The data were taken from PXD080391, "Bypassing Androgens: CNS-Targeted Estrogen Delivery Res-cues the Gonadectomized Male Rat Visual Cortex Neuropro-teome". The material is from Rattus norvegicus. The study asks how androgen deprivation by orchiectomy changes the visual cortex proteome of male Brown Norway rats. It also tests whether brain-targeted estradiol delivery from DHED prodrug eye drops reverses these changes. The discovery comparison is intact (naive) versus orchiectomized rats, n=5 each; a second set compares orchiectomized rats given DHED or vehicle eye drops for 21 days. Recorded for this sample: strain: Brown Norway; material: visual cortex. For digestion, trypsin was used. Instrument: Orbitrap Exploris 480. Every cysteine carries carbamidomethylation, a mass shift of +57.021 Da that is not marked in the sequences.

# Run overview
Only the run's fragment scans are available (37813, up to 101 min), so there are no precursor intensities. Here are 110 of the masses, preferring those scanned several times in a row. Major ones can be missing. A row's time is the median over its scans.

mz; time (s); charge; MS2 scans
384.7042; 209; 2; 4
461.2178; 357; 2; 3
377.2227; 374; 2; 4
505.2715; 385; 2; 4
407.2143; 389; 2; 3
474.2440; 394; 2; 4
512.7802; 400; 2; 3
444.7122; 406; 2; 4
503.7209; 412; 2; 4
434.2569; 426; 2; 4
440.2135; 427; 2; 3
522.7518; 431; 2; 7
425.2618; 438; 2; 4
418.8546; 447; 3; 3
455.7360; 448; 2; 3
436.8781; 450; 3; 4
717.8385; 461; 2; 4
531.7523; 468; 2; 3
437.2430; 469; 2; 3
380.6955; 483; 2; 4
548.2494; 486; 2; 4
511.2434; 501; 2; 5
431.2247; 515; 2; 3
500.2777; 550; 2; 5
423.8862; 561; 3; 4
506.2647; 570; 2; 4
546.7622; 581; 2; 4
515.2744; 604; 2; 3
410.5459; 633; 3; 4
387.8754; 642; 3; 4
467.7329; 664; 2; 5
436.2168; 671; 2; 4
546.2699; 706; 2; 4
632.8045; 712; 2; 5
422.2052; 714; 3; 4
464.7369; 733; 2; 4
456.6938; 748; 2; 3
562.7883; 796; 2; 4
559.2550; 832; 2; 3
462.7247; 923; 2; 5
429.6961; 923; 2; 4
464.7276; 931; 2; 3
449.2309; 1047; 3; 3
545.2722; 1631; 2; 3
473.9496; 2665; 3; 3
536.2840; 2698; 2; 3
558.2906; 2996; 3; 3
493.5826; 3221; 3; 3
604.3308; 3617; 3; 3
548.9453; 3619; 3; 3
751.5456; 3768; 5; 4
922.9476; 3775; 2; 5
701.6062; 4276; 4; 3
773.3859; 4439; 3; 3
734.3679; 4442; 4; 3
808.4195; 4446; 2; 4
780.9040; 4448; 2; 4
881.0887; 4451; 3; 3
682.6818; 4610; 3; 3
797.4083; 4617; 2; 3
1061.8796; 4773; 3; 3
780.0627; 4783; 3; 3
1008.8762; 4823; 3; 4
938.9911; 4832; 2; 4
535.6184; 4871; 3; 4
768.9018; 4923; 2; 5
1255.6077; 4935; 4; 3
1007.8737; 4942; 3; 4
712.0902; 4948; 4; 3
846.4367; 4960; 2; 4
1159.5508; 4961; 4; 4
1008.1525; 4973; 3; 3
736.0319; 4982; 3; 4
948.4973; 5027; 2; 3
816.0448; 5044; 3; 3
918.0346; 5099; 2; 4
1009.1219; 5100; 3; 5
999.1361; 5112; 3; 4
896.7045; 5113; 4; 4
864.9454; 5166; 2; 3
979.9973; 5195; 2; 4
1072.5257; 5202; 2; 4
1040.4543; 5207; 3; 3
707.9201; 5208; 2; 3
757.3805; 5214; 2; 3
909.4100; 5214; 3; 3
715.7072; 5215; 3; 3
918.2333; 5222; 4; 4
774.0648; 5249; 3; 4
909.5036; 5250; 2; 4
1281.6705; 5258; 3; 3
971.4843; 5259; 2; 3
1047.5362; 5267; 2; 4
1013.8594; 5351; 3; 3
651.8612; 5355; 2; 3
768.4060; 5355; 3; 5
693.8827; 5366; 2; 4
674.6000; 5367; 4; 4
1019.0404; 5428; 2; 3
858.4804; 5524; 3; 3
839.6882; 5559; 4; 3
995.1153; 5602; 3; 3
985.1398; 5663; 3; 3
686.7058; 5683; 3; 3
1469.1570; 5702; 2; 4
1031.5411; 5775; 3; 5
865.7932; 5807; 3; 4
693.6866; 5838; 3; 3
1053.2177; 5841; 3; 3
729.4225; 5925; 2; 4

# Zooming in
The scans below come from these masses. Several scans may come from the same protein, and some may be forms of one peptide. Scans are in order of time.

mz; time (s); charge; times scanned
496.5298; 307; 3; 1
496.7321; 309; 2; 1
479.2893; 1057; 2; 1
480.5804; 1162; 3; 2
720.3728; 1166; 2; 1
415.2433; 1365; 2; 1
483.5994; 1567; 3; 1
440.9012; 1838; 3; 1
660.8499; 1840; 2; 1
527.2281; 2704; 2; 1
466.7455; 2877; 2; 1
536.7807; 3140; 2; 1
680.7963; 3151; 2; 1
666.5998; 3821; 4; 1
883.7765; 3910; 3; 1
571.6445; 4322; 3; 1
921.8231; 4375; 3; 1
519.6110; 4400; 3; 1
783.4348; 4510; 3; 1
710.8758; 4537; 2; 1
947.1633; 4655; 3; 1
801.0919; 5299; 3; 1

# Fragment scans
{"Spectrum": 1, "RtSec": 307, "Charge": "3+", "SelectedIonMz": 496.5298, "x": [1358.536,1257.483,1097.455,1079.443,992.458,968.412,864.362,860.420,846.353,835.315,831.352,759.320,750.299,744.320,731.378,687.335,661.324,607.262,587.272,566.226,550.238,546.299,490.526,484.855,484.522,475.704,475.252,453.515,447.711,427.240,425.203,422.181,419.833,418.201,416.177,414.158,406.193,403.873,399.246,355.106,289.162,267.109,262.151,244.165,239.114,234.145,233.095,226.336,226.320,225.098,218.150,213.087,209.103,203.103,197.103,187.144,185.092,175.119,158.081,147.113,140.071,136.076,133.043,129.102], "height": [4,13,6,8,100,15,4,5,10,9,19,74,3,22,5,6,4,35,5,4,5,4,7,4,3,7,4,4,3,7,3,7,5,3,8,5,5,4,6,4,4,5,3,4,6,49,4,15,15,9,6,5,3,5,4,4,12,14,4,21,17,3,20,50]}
Putative peptide: ETCEHSHGQCSR
ID confidence: 99%
Source protein: Nidogen-2 (Nid2, B5DFC9)
Explained peaks: [(133.04, "C(cam) immonium"), (175.12, "y1"), (203.10, "a2"), (213.09, "b2-H2O"), (262.15, "y2"), (267.11, "y4-NH3++"), (416.18, "y7++"), (419.83, "y10+++"), (422.18, "y3"), (453.52, "y11+++"), (475.70, "y8-H2O++"), (490.53, "p-H2O+++"), (550.24, "y4"), (607.26, "y5"), (744.32, "y6"), (831.35, "y7"), (968.41, "y8"), (1079.44, "y9-H2O"), (1097.46, "y9"), (1257.48, "y10"), (1358.54, "y11")]
Looks chimeric with: RGNVCGDSK, 2+, precursor 496.73. Ions: y1 147.11, y2 234.15, y4 406.19, b4 427.24, y5 566.23, b5 587.27, b7 759.32, b8 846.35

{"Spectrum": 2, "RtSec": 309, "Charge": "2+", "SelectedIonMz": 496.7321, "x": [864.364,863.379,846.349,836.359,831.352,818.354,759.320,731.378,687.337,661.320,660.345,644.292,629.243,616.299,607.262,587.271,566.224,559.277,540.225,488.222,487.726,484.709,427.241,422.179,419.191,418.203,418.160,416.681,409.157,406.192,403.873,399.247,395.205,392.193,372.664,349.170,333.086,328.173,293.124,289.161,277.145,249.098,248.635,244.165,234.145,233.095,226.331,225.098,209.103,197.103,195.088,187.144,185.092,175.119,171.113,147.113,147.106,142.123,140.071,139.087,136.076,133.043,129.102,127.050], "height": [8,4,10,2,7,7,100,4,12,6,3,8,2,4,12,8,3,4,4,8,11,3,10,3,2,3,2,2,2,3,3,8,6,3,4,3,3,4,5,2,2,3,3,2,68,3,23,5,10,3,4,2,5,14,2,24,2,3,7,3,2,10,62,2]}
Putative peptide: RGNVCGDSK
ID confidence: 99%
Source protein: Elongation factor 1-alpha 2 (Eef1a2, P62632)
Explained peaks: [(129.10, "y1-H2O"), (133.04, "C(cam) immonium"), (147.11, "y1"), (195.09, "y4-NH3++"), (197.10, "b2-NH3"), (234.15, "y2"), (328.17, "b3"), (333.09, "int. CGD"), (349.17, "y3"), (399.25, "a4"), (406.19, "y4"), (427.24, "b4"), (487.73, "p-H2O++"), (488.22, "p-NH3++"), (559.28, "a5"), (566.22, "y5"), (587.27, "b5"), (616.30, "a6"), (644.29, "b6"), (759.32, "b7"), (818.35, "a8"), (836.36, "y8"), (846.35, "b8")]

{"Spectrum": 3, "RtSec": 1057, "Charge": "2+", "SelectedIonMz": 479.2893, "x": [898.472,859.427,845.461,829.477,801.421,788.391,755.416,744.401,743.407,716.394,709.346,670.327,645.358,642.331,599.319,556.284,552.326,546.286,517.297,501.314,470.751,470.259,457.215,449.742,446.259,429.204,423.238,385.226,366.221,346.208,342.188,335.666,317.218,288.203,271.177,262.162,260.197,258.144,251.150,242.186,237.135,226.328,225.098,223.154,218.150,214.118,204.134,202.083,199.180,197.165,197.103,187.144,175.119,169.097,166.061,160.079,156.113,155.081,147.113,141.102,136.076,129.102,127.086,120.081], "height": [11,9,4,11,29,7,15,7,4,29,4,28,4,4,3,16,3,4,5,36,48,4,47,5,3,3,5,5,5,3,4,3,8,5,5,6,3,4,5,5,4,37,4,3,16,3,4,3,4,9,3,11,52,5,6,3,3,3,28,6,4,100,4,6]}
Putative peptide: KIAQAEGLK
ID confidence: 90%
Source protein: Histidine triad nucleotide binding protein 2 (Hint2, D4AB01)
Explained peaks: [(129.10, "y1-H2O"), (147.11, "y1"), (242.19, "b2"), (260.20, "y2"), (317.22, "y3"), (446.26, "y4"), (517.30, "y5"), (645.36, "y6"), (716.39, "y7"), (829.48, "y8")]
Looks chimeric with: RGGADVNIR, 2+, precursor 479.26. Ions: y1 175.12, y2 288.20, b4 342.19, b5 457.22, y4 501.31, b6 556.28, b7 670.33, y7 744.40, y8 801.42

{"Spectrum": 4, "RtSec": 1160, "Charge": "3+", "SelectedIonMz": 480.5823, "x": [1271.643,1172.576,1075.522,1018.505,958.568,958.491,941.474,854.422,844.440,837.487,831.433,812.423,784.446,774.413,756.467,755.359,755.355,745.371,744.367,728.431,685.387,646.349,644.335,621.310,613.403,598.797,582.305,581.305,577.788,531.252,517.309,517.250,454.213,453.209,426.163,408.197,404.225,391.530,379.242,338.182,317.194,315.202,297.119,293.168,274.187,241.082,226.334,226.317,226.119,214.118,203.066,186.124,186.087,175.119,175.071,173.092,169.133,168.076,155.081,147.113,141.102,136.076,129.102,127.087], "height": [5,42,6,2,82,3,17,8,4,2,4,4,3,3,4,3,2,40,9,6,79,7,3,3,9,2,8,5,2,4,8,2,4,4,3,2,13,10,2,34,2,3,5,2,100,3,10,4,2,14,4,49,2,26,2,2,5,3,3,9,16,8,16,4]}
Putative peptide: APVPGAQNSSEARR
ID confidence: 90%
Source protein: Stomatin-like protein 2, mitochondrial (Stoml2, Q4FZT0)
Explained peaks: [(141.10, "a2"), (175.12, "y1"), (391.53, "y11+++"), (404.23, "b5-H2O"), (577.79, "y11-H2O++"), (1018.51, "y9"), (1075.52, "y10"), (1172.58, "y11"), (1271.64, "y12")]

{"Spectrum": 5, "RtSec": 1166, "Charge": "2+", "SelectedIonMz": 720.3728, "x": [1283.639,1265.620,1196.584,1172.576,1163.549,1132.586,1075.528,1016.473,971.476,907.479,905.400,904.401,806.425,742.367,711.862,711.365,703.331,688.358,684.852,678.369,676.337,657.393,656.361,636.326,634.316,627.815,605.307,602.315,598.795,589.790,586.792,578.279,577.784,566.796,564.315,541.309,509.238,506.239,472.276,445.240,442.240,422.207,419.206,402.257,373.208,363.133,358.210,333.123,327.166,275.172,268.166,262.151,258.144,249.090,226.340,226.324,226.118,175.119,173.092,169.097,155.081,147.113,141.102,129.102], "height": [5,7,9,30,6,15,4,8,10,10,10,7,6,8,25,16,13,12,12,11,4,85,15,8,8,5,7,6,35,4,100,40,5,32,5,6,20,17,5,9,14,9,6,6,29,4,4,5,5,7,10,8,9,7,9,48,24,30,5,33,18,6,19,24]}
Same neutral mass as scan 4, in a different charge state and at about the same time. Recurring here: scan 4's y1, y10 and y11.
Putative peptide: APVPGAQNSSEARR
ID confidence: 90%
Source protein: Stomatin-like protein 2, mitochondrial (Stoml2, Q4FZT0)
Explained peaks: [(141.10, "a2"), (169.10, "b2"), (175.12, "y1"), (226.12, "int. PGA"), (268.17, "b3"), (402.26, "y3"), (577.78, "y11-H2O++"), (578.28, "y11-NH3++"), (586.79, "y11++"), (627.82, "y12-NH3++"), (636.33, "y12++"), (676.34, "y13-NH3++"), (684.85, "y13++"), (711.37, "p-H2O++"), (711.86, "p-NH3++"), (1075.53, "y10"), (1172.58, "y11"), (1265.62, "b13")]

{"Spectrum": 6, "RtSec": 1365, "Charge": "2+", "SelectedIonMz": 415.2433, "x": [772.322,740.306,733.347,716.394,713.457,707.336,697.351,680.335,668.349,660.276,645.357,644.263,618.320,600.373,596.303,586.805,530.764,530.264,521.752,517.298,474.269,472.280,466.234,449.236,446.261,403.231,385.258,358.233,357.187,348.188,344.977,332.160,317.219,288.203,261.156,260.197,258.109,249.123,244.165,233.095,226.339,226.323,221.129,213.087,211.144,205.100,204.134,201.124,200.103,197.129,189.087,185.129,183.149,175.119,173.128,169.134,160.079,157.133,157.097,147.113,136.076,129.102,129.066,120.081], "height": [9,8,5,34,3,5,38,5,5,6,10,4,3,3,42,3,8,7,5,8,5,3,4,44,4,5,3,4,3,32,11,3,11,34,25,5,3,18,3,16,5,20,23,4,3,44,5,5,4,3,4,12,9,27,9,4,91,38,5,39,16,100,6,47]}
Relative to scan 3, this peptide measures about 128.09 Da lighter. The peaks in common include scan 3's y1, y2, y3, y4, y5, y6 and y7.
Putative peptide: IAQAEGLK
ID confidence: 99%
Source protein: Histidine triad nucleotide binding protein 2 (Hint2, D4AB01)
Explained peaks: [(129.10, "y1-H2O"), (147.11, "y1"), (157.13, "a2"), (185.13, "b2"), (260.20, "y2"), (317.22, "y3"), (446.26, "y4"), (517.30, "y5"), (645.36, "y6"), (716.39, "y7")]
Looks chimeric with: MTFTSNK, 2+, precursor 414.70. Ions: b2 233.10, y2 261.16, y3 348.19, y4 449.24, y5 596.30, y6 697.35

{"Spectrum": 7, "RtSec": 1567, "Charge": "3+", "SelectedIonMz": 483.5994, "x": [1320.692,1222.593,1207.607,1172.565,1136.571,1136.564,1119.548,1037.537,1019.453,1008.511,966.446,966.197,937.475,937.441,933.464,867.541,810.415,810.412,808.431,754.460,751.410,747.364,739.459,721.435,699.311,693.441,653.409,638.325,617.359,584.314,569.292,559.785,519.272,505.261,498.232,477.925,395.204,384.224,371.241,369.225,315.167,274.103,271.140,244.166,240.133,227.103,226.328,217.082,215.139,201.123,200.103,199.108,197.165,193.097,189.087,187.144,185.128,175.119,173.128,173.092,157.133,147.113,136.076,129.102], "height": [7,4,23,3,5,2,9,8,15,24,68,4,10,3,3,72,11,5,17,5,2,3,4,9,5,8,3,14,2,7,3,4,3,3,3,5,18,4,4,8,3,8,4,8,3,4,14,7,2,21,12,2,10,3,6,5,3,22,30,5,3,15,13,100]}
Against scan 3, the neutral mass is about 491.21 Da heavier. Shifted by that mass: that scan's y1 to 638.33 (y5 here), y2 to 751.41 (y6 here), y3 to 808.43 (y7 here), y4 to 937.48 (y8 here), y5 to 1008.51 (y9 here).
Putative peptide: KIAQAEGLKDGYR
ID confidence: 99%
Source protein: Histidine triad nucleotide binding protein 2 (Hint2, D4AB01)
Explained peaks: [(136.08, "Y immonium"), (175.12, "y1"), (271.14, "int. AQA"), (384.22, "int. IAQA"), (395.20, "y3"), (477.93, "p-NH3+++"), (559.79, "y10-H2O++"), (638.33, "y5"), (751.41, "y6"), (808.43, "y7"), (937.48, "y8"), (1008.51, "y9"), (1119.55, "y10-NH3"), (1136.57, "y10"), (1207.61, "y11"), (1320.69, "y12")]

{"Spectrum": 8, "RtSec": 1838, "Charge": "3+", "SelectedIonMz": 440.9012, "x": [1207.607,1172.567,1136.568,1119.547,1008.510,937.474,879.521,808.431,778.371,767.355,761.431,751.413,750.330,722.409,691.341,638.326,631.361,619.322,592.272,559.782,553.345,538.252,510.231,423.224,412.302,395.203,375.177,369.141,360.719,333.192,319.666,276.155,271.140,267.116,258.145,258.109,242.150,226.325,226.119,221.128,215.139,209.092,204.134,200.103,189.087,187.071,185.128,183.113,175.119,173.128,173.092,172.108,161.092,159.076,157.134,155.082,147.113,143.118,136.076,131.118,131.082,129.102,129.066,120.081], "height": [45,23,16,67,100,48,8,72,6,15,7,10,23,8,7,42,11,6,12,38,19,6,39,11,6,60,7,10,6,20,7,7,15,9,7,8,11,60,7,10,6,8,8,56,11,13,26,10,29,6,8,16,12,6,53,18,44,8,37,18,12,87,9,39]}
Relative to scan 7, this peptide measures about 128.09 Da lighter. The peaks in common include scan 7's y3, y5, y6, y7, y8, y9, y10 and y11.
Putative peptide: IAQAEGLKDGYR
ID confidence: 99%
Source protein: Histidine triad nucleotide binding protein 2 (Hint2, D4AB01)
Explained peaks: [(136.08, "Y immonium"), (157.13, "a2"), (159.08, "int. EG-CO"), (172.11, "int. AQ-CO"), (175.12, "y1"), (185.13, "b2"), (187.07, "int. EG"), (200.10, "int. AQ"), (258.11, "int. AEG"), (271.14, "int. AQA"), (319.67, "y5++"), (395.20, "y3"), (510.23, "y4"), (559.78, "y10-H2O++"), (638.33, "y5"), (751.41, "y6"), (808.43, "y7"), (937.47, "y8"), (1008.51, "y9"), (1119.55, "y10-NH3"), (1136.57, "y10"), (1207.61, "y11")]

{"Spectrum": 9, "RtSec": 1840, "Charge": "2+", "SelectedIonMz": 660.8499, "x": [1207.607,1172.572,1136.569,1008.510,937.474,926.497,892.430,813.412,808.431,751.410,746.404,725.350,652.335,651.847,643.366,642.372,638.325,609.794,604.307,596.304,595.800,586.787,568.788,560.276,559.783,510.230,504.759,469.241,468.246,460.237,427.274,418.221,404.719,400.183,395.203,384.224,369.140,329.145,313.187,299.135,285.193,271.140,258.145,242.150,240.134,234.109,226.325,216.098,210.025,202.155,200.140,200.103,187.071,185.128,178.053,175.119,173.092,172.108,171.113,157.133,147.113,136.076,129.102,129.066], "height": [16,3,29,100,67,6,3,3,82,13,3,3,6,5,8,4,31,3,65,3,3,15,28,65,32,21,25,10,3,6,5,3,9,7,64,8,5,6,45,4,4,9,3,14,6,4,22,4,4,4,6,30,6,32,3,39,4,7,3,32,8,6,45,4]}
Same neutral mass as scan 8, at another charge and at about the same time. Recurring here: scan 8's y4, y5, y6, y7, y8, y9, y10 and y11.
Putative peptide: IAQAEGLKDGYR
ID confidence: 99%
Source protein: Histidine triad nucleotide binding protein 2 (Hint2, D4AB01)
Explained peaks: [(136.08, "Y immonium"), (157.13, "a2"), (171.11, "int. GL"), (172.11, "int. AQ-CO"), (175.12, "y1"), (185.13, "b2"), (187.07, "int. EG"), (200.10, "int. AQ"), (271.14, "int. AQA"), (285.19, "a3"), (313.19, "b3"), (329.15, "int. QAE"), (384.22, "b4"), (395.20, "y3"), (400.18, "int. AQAE"), (404.72, "y7++"), (460.24, "y8-H2O++"), (469.24, "y8++"), (504.76, "y9++"), (510.23, "y4"), (559.78, "y10-H2O++"), (560.28, "y10-NH3++"), (568.79, "y10++"), (604.31, "y11++"), (638.33, "y5"), (651.85, "p-H2O++"), (652.34, "p-NH3++"), (751.41, "y6"), (808.43, "y7"), (926.50, "b9"), (937.47, "y8"), (1008.51, "y9"), (1136.57, "y10"), (1207.61, "y11")]

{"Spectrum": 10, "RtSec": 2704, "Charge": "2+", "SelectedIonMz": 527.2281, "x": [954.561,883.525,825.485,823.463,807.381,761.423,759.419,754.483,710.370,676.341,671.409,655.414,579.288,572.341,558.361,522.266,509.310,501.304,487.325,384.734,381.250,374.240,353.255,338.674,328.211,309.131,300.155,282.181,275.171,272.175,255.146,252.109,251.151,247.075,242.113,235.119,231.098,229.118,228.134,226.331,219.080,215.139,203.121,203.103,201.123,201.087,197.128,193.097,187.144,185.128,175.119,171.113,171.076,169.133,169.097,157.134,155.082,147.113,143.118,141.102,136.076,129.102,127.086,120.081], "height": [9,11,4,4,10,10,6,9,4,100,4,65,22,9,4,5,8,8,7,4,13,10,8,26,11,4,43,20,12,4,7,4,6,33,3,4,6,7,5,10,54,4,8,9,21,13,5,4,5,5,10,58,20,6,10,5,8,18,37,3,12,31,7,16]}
Putative peptide: DMMPGSYPR
ID confidence: 99%
Source protein: NADH dehydrogenase [ubiquinone] 1 beta subcomplex subunit 8, mitochondrial (Ndufb8, B2RYS8)
Explained peaks: [(136.08, "Y immonium"), (175.12, "y1"), (219.08, "a2"), (242.11, "int. PGS"), (247.08, "b2"), (255.15, "y2-NH3"), (272.18, "y2"), (338.67, "y6++"), (522.27, "y4"), (579.29, "y5"), (676.34, "y6"), (807.38, "y7")]

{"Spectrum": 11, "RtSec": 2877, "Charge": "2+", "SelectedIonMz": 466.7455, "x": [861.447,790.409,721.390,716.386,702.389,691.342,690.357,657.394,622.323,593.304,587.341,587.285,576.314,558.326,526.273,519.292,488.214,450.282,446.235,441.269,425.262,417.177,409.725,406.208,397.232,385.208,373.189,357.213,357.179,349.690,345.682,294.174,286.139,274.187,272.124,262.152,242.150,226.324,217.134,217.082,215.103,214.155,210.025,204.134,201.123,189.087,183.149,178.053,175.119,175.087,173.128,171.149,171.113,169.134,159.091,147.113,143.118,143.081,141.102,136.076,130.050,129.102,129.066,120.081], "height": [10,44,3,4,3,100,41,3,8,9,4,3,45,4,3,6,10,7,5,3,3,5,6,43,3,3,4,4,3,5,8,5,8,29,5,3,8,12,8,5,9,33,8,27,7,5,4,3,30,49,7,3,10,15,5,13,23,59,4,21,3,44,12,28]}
Putative peptide: AGLDGSERK
ID confidence: 98%
Source protein: Nidogen-2 (Nid2, B5DFC9)
Explained peaks: [(129.07, "b2"), (129.10, "y1-H2O"), (147.11, "y1"), (214.16, "a3"), (242.15, "b3"), (286.14, "int. GLD"), (357.18, "b4"), (519.29, "y4"), (576.31, "y5"), (691.34, "y6"), (861.45, "y8")]

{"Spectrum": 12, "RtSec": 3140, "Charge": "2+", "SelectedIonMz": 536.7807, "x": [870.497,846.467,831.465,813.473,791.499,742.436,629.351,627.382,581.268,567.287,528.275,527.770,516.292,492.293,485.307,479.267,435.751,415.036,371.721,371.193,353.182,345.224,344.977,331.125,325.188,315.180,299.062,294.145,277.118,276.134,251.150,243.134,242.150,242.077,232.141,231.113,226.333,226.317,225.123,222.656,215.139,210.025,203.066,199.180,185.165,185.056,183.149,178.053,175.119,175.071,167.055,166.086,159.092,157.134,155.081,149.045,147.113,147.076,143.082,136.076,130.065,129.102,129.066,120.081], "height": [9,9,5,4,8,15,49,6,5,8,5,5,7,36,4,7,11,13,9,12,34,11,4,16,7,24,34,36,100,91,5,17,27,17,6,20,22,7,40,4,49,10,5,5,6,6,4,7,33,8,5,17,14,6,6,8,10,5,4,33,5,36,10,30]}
Putative peptide: DSGALHFLGR
ID confidence: 99%
Source protein: Angiotensinogen (Agt, P01015)
Explained peaks: [(120.08, "F immonium"), (175.07, "a2"), (175.12, "y1"), (185.06, "b2-H2O"), (203.07, "b2"), (232.14, "y2"), (242.08, "b3-H2O"), (242.15, "int. GAL"), (315.18, "y5++"), (331.13, "b4"), (345.22, "y3"), (371.72, "y6++"), (435.75, "y8++"), (479.27, "y9++"), (492.29, "y4"), (527.77, "p-H2O++"), (528.28, "p-H2O++ M+1"), (581.27, "b6"), (629.35, "y5"), (742.44, "y6"), (813.47, "y7"), (870.50, "y8")]

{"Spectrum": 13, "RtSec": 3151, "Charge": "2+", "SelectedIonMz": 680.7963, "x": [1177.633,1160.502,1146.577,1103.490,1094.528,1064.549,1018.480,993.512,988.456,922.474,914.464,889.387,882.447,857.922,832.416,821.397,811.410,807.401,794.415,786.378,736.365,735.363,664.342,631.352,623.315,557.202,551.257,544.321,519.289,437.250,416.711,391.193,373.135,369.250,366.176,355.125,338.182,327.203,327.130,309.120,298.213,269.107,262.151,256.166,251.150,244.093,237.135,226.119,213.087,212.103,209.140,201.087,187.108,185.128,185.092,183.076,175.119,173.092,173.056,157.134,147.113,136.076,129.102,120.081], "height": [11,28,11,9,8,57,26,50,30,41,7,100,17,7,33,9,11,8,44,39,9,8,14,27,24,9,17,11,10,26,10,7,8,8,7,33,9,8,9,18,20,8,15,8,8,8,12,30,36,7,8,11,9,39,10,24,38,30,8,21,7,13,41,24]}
Putative peptide: EQDVYICDYR
ID confidence: 99%
Source protein: Histone-lysine N-methyltransferase ASH1L (Ash1l, A0A8I6A1E5)
Explained peaks: [(136.08, "Y immonium"), (175.12, "y1"), (338.18, "y2"), (355.13, "b3-H2O"), (373.14, "b3"), (889.39, "y6"), (988.46, "y7"), (1103.49, "y8")]
Looks chimeric with: GGAEVHIFAPDVPQMHVIDHTKGEPSEKESR, 5+, precursor 680.34. Ions: y2 262.15, y3 391.19, y4 519.29, b6 551.26, b7 664.34, y6 735.36, b8 811.41, y7 832.42, b9 882.45, y9 1018.48, b11 1094.53, y10 1146.58

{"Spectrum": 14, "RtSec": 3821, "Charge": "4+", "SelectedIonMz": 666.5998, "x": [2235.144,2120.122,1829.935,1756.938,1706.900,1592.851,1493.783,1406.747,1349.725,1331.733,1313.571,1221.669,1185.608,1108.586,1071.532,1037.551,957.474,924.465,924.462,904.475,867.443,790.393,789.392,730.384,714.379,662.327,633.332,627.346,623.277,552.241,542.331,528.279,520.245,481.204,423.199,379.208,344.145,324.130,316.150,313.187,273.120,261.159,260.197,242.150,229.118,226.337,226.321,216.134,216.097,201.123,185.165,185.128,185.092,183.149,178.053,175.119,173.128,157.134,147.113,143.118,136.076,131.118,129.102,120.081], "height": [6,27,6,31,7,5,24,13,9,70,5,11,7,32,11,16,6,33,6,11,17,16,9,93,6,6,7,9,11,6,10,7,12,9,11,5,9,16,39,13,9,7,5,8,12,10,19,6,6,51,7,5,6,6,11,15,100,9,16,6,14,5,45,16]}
Putative peptide: SLDLDPSKTNVSGGAIALGHPLGGSGSR
ID confidence: 99%
Source protein: 3-ketoacyl-CoA thiolase, mitochondrial (Acaa2, P13437)
Explained peaks: [(157.13, "int. AI-CO"), (173.13, "a2"), (175.12, "y1"), (185.09, "int. PS"), (185.13, "int. AI"), (201.12, "b2"), (216.10, "int. TN"), (216.13, "int. SK"), (229.12, "int. LD"), (242.15, "int. GAI"), (273.12, "int. SGGA"), (313.19, "int. PSK"), (316.15, "b3"), (344.15, "int. DLD"), (379.21, "int. ALGH"), (520.25, "y6"), (528.28, "int. PSKTN"), (627.35, "int. PSKTNV"), (633.33, "y7"), (730.38, "y8"), (867.44, "y9"), (904.48, "y20++"), (924.47, "y10"), (1037.55, "y11"), (1071.53, "b10"), (1108.59, "y12"), (1221.67, "y13"), (1349.73, "y15"), (1406.75, "y16"), (1493.78, "y17"), (1592.85, "y18"), (1706.90, "y19"), (2120.12, "y23"), (2235.14, "y24")]

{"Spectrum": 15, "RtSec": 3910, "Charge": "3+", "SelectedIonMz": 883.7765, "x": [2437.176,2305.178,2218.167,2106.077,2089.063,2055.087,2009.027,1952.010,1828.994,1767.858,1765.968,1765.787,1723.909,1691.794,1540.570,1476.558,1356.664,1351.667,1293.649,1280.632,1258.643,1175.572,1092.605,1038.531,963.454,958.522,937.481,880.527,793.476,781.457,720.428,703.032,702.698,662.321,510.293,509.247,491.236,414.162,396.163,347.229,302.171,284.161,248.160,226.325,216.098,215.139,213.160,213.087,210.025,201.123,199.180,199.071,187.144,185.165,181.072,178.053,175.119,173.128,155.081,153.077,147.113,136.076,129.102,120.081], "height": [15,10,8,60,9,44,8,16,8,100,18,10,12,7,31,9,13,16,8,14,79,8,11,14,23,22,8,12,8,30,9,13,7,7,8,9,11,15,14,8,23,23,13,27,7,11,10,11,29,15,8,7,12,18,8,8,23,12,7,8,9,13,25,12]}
Putative peptide: DTQSYPEARPVPSEPDVPVAPLER
ID confidence: 90%
Source protein: Nidogen-2 (Nid2, B5DFC9)
Explained peaks: [(136.08, "Y immonium"), (175.12, "y1"), (199.07, "b2-H2O"), (284.16, "int. VPS"), (414.16, "b4-H2O"), (662.32, "b12-H2O++"), (781.46, "y7"), (880.53, "y8"), (1092.61, "y10"), (1258.64, "y23-H2O++"), (1828.99, "y17"), (2055.09, "y19"), (2218.17, "y20"), (2305.18, "y21")]

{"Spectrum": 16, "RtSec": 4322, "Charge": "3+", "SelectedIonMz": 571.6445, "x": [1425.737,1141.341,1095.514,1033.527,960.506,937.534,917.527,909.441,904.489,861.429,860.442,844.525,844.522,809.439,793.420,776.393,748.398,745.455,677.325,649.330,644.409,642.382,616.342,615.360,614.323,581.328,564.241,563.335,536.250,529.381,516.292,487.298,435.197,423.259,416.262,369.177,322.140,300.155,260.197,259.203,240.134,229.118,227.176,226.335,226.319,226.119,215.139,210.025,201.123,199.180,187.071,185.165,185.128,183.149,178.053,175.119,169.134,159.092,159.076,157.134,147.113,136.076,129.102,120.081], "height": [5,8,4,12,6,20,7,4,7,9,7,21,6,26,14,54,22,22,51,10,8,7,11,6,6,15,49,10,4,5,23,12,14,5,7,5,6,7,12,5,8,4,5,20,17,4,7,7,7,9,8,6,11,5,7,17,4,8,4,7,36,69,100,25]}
Putative peptide: RYDEIVKEVSAYIK
ID confidence: 99%
Source protein: Elongation factor 1-alpha 2 (Eef1a2, P62632)
Explained peaks: [(129.10, "y1-H2O"), (136.08, "Y immonium"), (147.11, "y1"), (159.08, "int. SA"), (201.12, "int. EV-CO"), (229.12, "int. EV"), (260.20, "y2"), (322.14, "int. SAY"), (423.26, "y3"), (435.20, "b3"), (564.24, "b4"), (581.33, "y5"), (649.33, "a5"), (677.33, "b5"), (748.40, "a6"), (776.39, "b6"), (809.44, "y7"), (904.49, "b7"), (937.53, "y8"), (1033.53, "b8")]

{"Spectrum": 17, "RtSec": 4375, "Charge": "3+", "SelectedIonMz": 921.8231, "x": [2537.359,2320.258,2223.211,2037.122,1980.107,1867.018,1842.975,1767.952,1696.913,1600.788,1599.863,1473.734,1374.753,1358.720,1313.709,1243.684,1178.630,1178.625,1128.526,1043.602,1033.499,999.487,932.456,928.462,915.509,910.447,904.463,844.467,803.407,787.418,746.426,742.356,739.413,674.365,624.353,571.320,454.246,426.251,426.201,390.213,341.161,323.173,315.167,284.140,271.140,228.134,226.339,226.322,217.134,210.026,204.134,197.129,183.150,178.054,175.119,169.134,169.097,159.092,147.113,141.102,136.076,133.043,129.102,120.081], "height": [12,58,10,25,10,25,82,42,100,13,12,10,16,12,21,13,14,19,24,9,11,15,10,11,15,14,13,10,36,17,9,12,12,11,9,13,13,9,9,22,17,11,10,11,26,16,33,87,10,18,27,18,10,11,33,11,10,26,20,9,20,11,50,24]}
Putative peptide: LNSEPWGLVAPPQPVPPAEGRPGLER
ID confidence: 99%
Source protein: Ankyrin repeat domain-containing protein 34A (Ankrd34a, Q5BJT1)
Explained peaks: [(159.09, "W immonium"), (175.12, "y1"), (228.13, "b2"), (315.17, "b3"), (323.17, "int. PPQ"), (341.16, "int. PWG"), (426.20, "b4-H2O"), (454.25, "int. PWGL"), (571.32, "y5"), (624.35, "int. PWGLVA"), (1178.63, "y11"), (1374.75, "y13"), (1599.86, "y15"), (1696.91, "y16"), (1767.95, "y17"), (1867.02, "y18"), (1980.11, "y19"), (2037.12, "y20"), (2223.21, "y21"), (2320.26, "y22")]
Looks chimeric with: AYHEQLSVAEITNACFEPANQM[+15.9949]VK, 3+, precursor 922.77. Ions: y1 147.11, b6 742.36, y7 803.41, y8 932.46, b9 999.49, b10 1128.53

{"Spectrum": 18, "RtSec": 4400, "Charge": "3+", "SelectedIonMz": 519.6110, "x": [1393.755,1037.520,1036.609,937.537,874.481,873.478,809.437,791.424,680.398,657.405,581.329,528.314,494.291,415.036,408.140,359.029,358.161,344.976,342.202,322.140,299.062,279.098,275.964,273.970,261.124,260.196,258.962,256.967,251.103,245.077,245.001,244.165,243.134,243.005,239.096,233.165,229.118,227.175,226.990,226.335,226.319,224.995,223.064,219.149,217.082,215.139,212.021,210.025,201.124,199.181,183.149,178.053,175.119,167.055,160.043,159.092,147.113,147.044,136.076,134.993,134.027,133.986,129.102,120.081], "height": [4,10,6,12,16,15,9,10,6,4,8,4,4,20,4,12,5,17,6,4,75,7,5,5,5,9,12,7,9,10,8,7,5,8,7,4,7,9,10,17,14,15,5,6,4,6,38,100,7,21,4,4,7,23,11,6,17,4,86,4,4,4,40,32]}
Compared with scan 16, this peptide measures about 156.10 Da lighter. Shared peaks include scan 16's y1, y2, y5, y7 and y8. Shifted by that mass: scan 16's b3 to 279.10 (b2 here), b4 to 408.14 (b3 here).
Putative peptide: YDEIVKEVSAYIK
ID confidence: 99%
Source protein: Elongation factor 1-alpha 2 (Eef1a2, P62632)
Explained peaks: [(129.10, "y1-H2O"), (136.08, "Y immonium"), (147.11, "y1"), (251.10, "a2"), (260.20, "y2"), (279.10, "b2"), (322.14, "int. SAY"), (342.20, "int. EIV"), (358.16, "int. DEI"), (408.14, "b3"), (581.33, "y5"), (680.40, "y6"), (791.42, "y7-H2O"), (809.44, "y7"), (937.54, "y8"), (1036.61, "y9"), (1393.76, "y12")]

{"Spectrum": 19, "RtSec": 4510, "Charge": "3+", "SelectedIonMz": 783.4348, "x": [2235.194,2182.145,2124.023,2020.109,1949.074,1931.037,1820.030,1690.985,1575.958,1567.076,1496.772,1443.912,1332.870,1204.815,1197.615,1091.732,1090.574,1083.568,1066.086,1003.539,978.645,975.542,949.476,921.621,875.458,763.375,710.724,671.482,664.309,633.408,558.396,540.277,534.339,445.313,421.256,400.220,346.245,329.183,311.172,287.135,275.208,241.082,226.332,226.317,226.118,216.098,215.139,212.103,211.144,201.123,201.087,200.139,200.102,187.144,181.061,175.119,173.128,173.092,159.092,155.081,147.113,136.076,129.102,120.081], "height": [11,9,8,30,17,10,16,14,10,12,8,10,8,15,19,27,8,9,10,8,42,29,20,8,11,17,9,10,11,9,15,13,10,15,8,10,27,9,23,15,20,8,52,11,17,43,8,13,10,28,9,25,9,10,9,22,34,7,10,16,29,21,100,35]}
Putative peptide: ISQAEEDDQQLLGHLLLVAKK
ID confidence: 99%
Source protein: Histidine triad nucleotide binding protein 2 (Hint2, D4AB01)
Explained peaks: [(129.10, "y1-H2O"), (147.11, "y1"), (173.09, "int. AE-CO"), (173.13, "a2"), (200.10, "int. QA"), (200.14, "int. AK"), (201.09, "int. AE"), (201.12, "b2"), (216.10, "int. SQ"), (275.21, "y2"), (287.14, "int. SQA"), (311.17, "b3-H2O"), (329.18, "b3"), (346.25, "y3"), (400.22, "b4"), (421.26, "int. LLGH"), (445.31, "y4"), (558.40, "y5"), (671.48, "y6"), (921.62, "y8"), (978.65, "y9"), (1091.73, "y10"), (1204.82, "y11"), (1332.87, "y12"), (1443.91, "y13-NH3"), (1575.96, "y14"), (1690.99, "y15"), (1820.03, "y16"), (1949.07, "y17"), (2020.11, "y18"), (2235.19, "y20")]

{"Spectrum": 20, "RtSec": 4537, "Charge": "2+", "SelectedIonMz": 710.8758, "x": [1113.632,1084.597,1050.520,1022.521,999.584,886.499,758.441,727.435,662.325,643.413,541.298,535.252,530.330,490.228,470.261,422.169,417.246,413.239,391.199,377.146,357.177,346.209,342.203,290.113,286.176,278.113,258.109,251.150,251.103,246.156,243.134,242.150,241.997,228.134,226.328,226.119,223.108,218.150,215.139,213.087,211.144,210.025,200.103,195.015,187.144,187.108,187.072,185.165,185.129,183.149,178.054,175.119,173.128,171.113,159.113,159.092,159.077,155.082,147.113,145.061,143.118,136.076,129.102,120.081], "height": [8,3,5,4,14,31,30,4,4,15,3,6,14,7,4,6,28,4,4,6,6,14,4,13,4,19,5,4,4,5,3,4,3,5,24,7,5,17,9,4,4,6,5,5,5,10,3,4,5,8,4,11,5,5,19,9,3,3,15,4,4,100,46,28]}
Putative peptide: GSYNLQDLLAQAK
ID confidence: 99%
Source protein: Angiotensinogen (Agt, P01015)
Explained peaks: [(129.10, "y1-H2O"), (136.08, "Y immonium"), (145.06, "b2"), (147.11, "y1"), (185.13, "int. LA"), (200.10, "int. AQ"), (218.15, "y2"), (223.11, "int. SY-CO"), (228.13, "int. NL"), (242.15, "int. LQ"), (251.10, "int. SY"), (278.11, "int. YN"), (290.11, "b3-H2O"), (342.20, "int. DLL"), (346.21, "y3"), (357.18, "int. LQD"), (391.20, "int. YNL"), (413.24, "int. DLLA"), (417.25, "y4"), (422.17, "b4"), (470.26, "int. LQDL"), (530.33, "y5"), (535.25, "b5"), (643.41, "y6"), (758.44, "y7"), (886.50, "y8"), (999.58, "y9"), (1113.63, "y10")]

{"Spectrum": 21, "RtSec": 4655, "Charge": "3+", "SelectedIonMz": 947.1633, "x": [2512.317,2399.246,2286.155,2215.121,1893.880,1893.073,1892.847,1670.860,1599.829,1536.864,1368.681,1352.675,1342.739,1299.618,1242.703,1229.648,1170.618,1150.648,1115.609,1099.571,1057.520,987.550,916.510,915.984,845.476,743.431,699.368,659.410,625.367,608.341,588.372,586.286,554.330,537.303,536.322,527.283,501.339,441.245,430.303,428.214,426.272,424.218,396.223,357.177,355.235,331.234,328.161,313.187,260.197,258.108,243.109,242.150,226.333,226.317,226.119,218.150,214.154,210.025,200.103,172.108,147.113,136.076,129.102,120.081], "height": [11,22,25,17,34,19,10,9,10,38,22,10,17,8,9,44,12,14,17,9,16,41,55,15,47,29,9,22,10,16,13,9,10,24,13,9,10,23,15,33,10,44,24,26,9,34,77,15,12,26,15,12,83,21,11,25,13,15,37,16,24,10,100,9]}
Putative peptide: QAQILASEAEKAEQINQAAGEASAVLAK
ID confidence: 99%
Source protein: Stomatin-like protein 2, mitochondrial (Stoml2, Q4FZT0)
Explained peaks: [(129.10, "y1-H2O"), (147.11, "y1"), (172.11, "a2"), (200.10, "b2"), (214.15, "int. QI-CO"), (218.15, "y2"), (242.15, "int. QI"), (243.11, "int. NQ"), (258.11, "int. EQ"), (313.19, "int. AQI"), (328.16, "b3"), (331.23, "y3"), (355.24, "int. QIL"), (424.22, "b4-NH3"), (426.27, "int. AQIL"), (430.30, "y4"), (441.25, "b4"), (501.34, "y5"), (536.32, "b5-H2O"), (537.30, "b5-NH3"), (554.33, "b5"), (588.37, "y6"), (608.34, "b6-NH3"), (625.37, "b6"), (659.41, "y7"), (845.48, "y9"), (916.51, "y10"), (987.55, "y11"), (1115.61, "y12"), (1229.65, "y13"), (1342.74, "y14"), (1352.68, "b13-NH3"), (1599.83, "y16"), (1670.86, "y17"), (2215.12, "y22"), (2286.16, "y23"), (2399.25, "y24"), (2512.32, "y25")]

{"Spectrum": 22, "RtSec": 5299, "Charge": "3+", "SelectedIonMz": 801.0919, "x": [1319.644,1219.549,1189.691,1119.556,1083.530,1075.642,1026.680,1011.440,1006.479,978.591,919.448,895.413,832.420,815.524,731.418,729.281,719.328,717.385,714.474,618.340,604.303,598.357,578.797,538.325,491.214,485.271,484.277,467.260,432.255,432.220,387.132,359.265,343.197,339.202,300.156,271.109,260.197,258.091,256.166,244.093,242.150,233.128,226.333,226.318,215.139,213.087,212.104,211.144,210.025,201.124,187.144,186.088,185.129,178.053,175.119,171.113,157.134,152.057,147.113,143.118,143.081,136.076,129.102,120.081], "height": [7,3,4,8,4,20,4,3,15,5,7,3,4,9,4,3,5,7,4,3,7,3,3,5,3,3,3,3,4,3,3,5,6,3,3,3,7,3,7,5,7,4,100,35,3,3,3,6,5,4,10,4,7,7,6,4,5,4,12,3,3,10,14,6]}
Putative peptide: AALQTIGEDQGQNPYTELLVLK
ID confidence: 99%
Source protein: WD repeat-containing protein 41 (Wdr41, B2RYI7)
Explained peaks: [(129.10, "y1-H2O"), (136.08, "Y immonium"), (143.08, "b2"), (147.11, "y1"), (256.17, "b3"), (260.20, "y2"), (300.16, "int. IGE"), (343.20, "int. LQT"), (359.27, "y3"), (467.26, "b5-H2O"), (485.27, "b5"), (491.21, "int. PYTE"), (538.33, "y9++"), (598.36, "b6"), (714.47, "y6"), (717.39, "int. PYTELL"), (815.52, "y7"), (978.59, "y8"), (1075.64, "y9"), (1189.69, "y10")]
Looks chimeric with: LAVEALSSLDGDLSGR, 2+, precursor 801.92. Ions: y1 175.12, b2 185.13, y4 432.26, b5 484.28, y6 604.30, y7 719.33, y8 832.42, y9 919.45, y10 1006.48, y11 1119.56, y13 1319.64

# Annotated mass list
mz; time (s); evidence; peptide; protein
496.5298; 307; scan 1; ETCEHSHGQCSR; Nid2
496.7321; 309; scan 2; RGNVCGDSK; Eef1a2
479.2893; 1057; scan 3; KIAQAEGLK; Hint2
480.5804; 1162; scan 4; APVPGAQNSSEARR; Stoml2
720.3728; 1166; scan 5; APVPGAQNSSEARR; Stoml2
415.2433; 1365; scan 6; IAQAEGLK; Hint2
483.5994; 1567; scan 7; KIAQAEGLKDGYR; Hint2
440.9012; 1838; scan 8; IAQAEGLKDGYR; Hint2
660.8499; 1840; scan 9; IAQAEGLKDGYR; Hint2
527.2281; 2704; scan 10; DMMPGSYPR; Ndufb8
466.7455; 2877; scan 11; AGLDGSERK; Nid2
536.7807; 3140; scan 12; DSGALHFLGR; Agt
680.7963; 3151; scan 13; EQDVYICDYR; Ash1l
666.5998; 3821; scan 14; SLDLDPSKTNVSGGAIALGHPLGGSGSR; Acaa2
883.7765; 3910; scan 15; DTQSYPEARPVPSEPDVPVAPLER; Nid2
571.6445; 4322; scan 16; RYDEIVKEVSAYIK; Eef1a2
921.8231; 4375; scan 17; LNSEPWGLVAPPQPVPPAEGRPGLER; Ankrd34a
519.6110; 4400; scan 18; YDEIVKEVSAYIK; Eef1a2
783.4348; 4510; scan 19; ISQAEEDDQQLLGHLLLVAKK; Hint2
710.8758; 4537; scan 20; GSYNLQDLLAQAK; Agt
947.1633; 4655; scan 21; QAQILASEAEKAEQINQAAGEASAVLAK; Stoml2
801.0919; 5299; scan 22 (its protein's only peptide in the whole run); AALQTIGEDQGQNPYTELLVLK; Wdr41 (rests on one peptide)

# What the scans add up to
- Scans 1, 11 and 15: 3 peptides of Nidogen-2 (Nid2, B5DFC9). These scans cover residues 436-459, 502-513 and 1234-1242 of its 1396 residues.
- Scans 2, 16 and 18: 3 peptides of Elongation factor 1-alpha 2 (Eef1a2, P62632). These scans cover residues 166-179 and 322-330 of its 463 residues.
- Scans 3, 6, 7, 8, 9 and 19: 5 peptides of Histidine triad nucleotide binding protein 2 (Hint2, D4AB01). These scans cover residues 126-158 of its 189 residues.
- Scans 4, 5 and 21: 2 peptides of Stomatin-like protein 2, mitochondrial (Stoml2, Q4FZT0). These scans cover residues 223-250 and 322-335 of its 353 residues.
- Scans 12 and 20: 2 peptides of Angiotensinogen (Agt, P01015). These scans cover residues 379-391 and 460-469 of its 477 residues.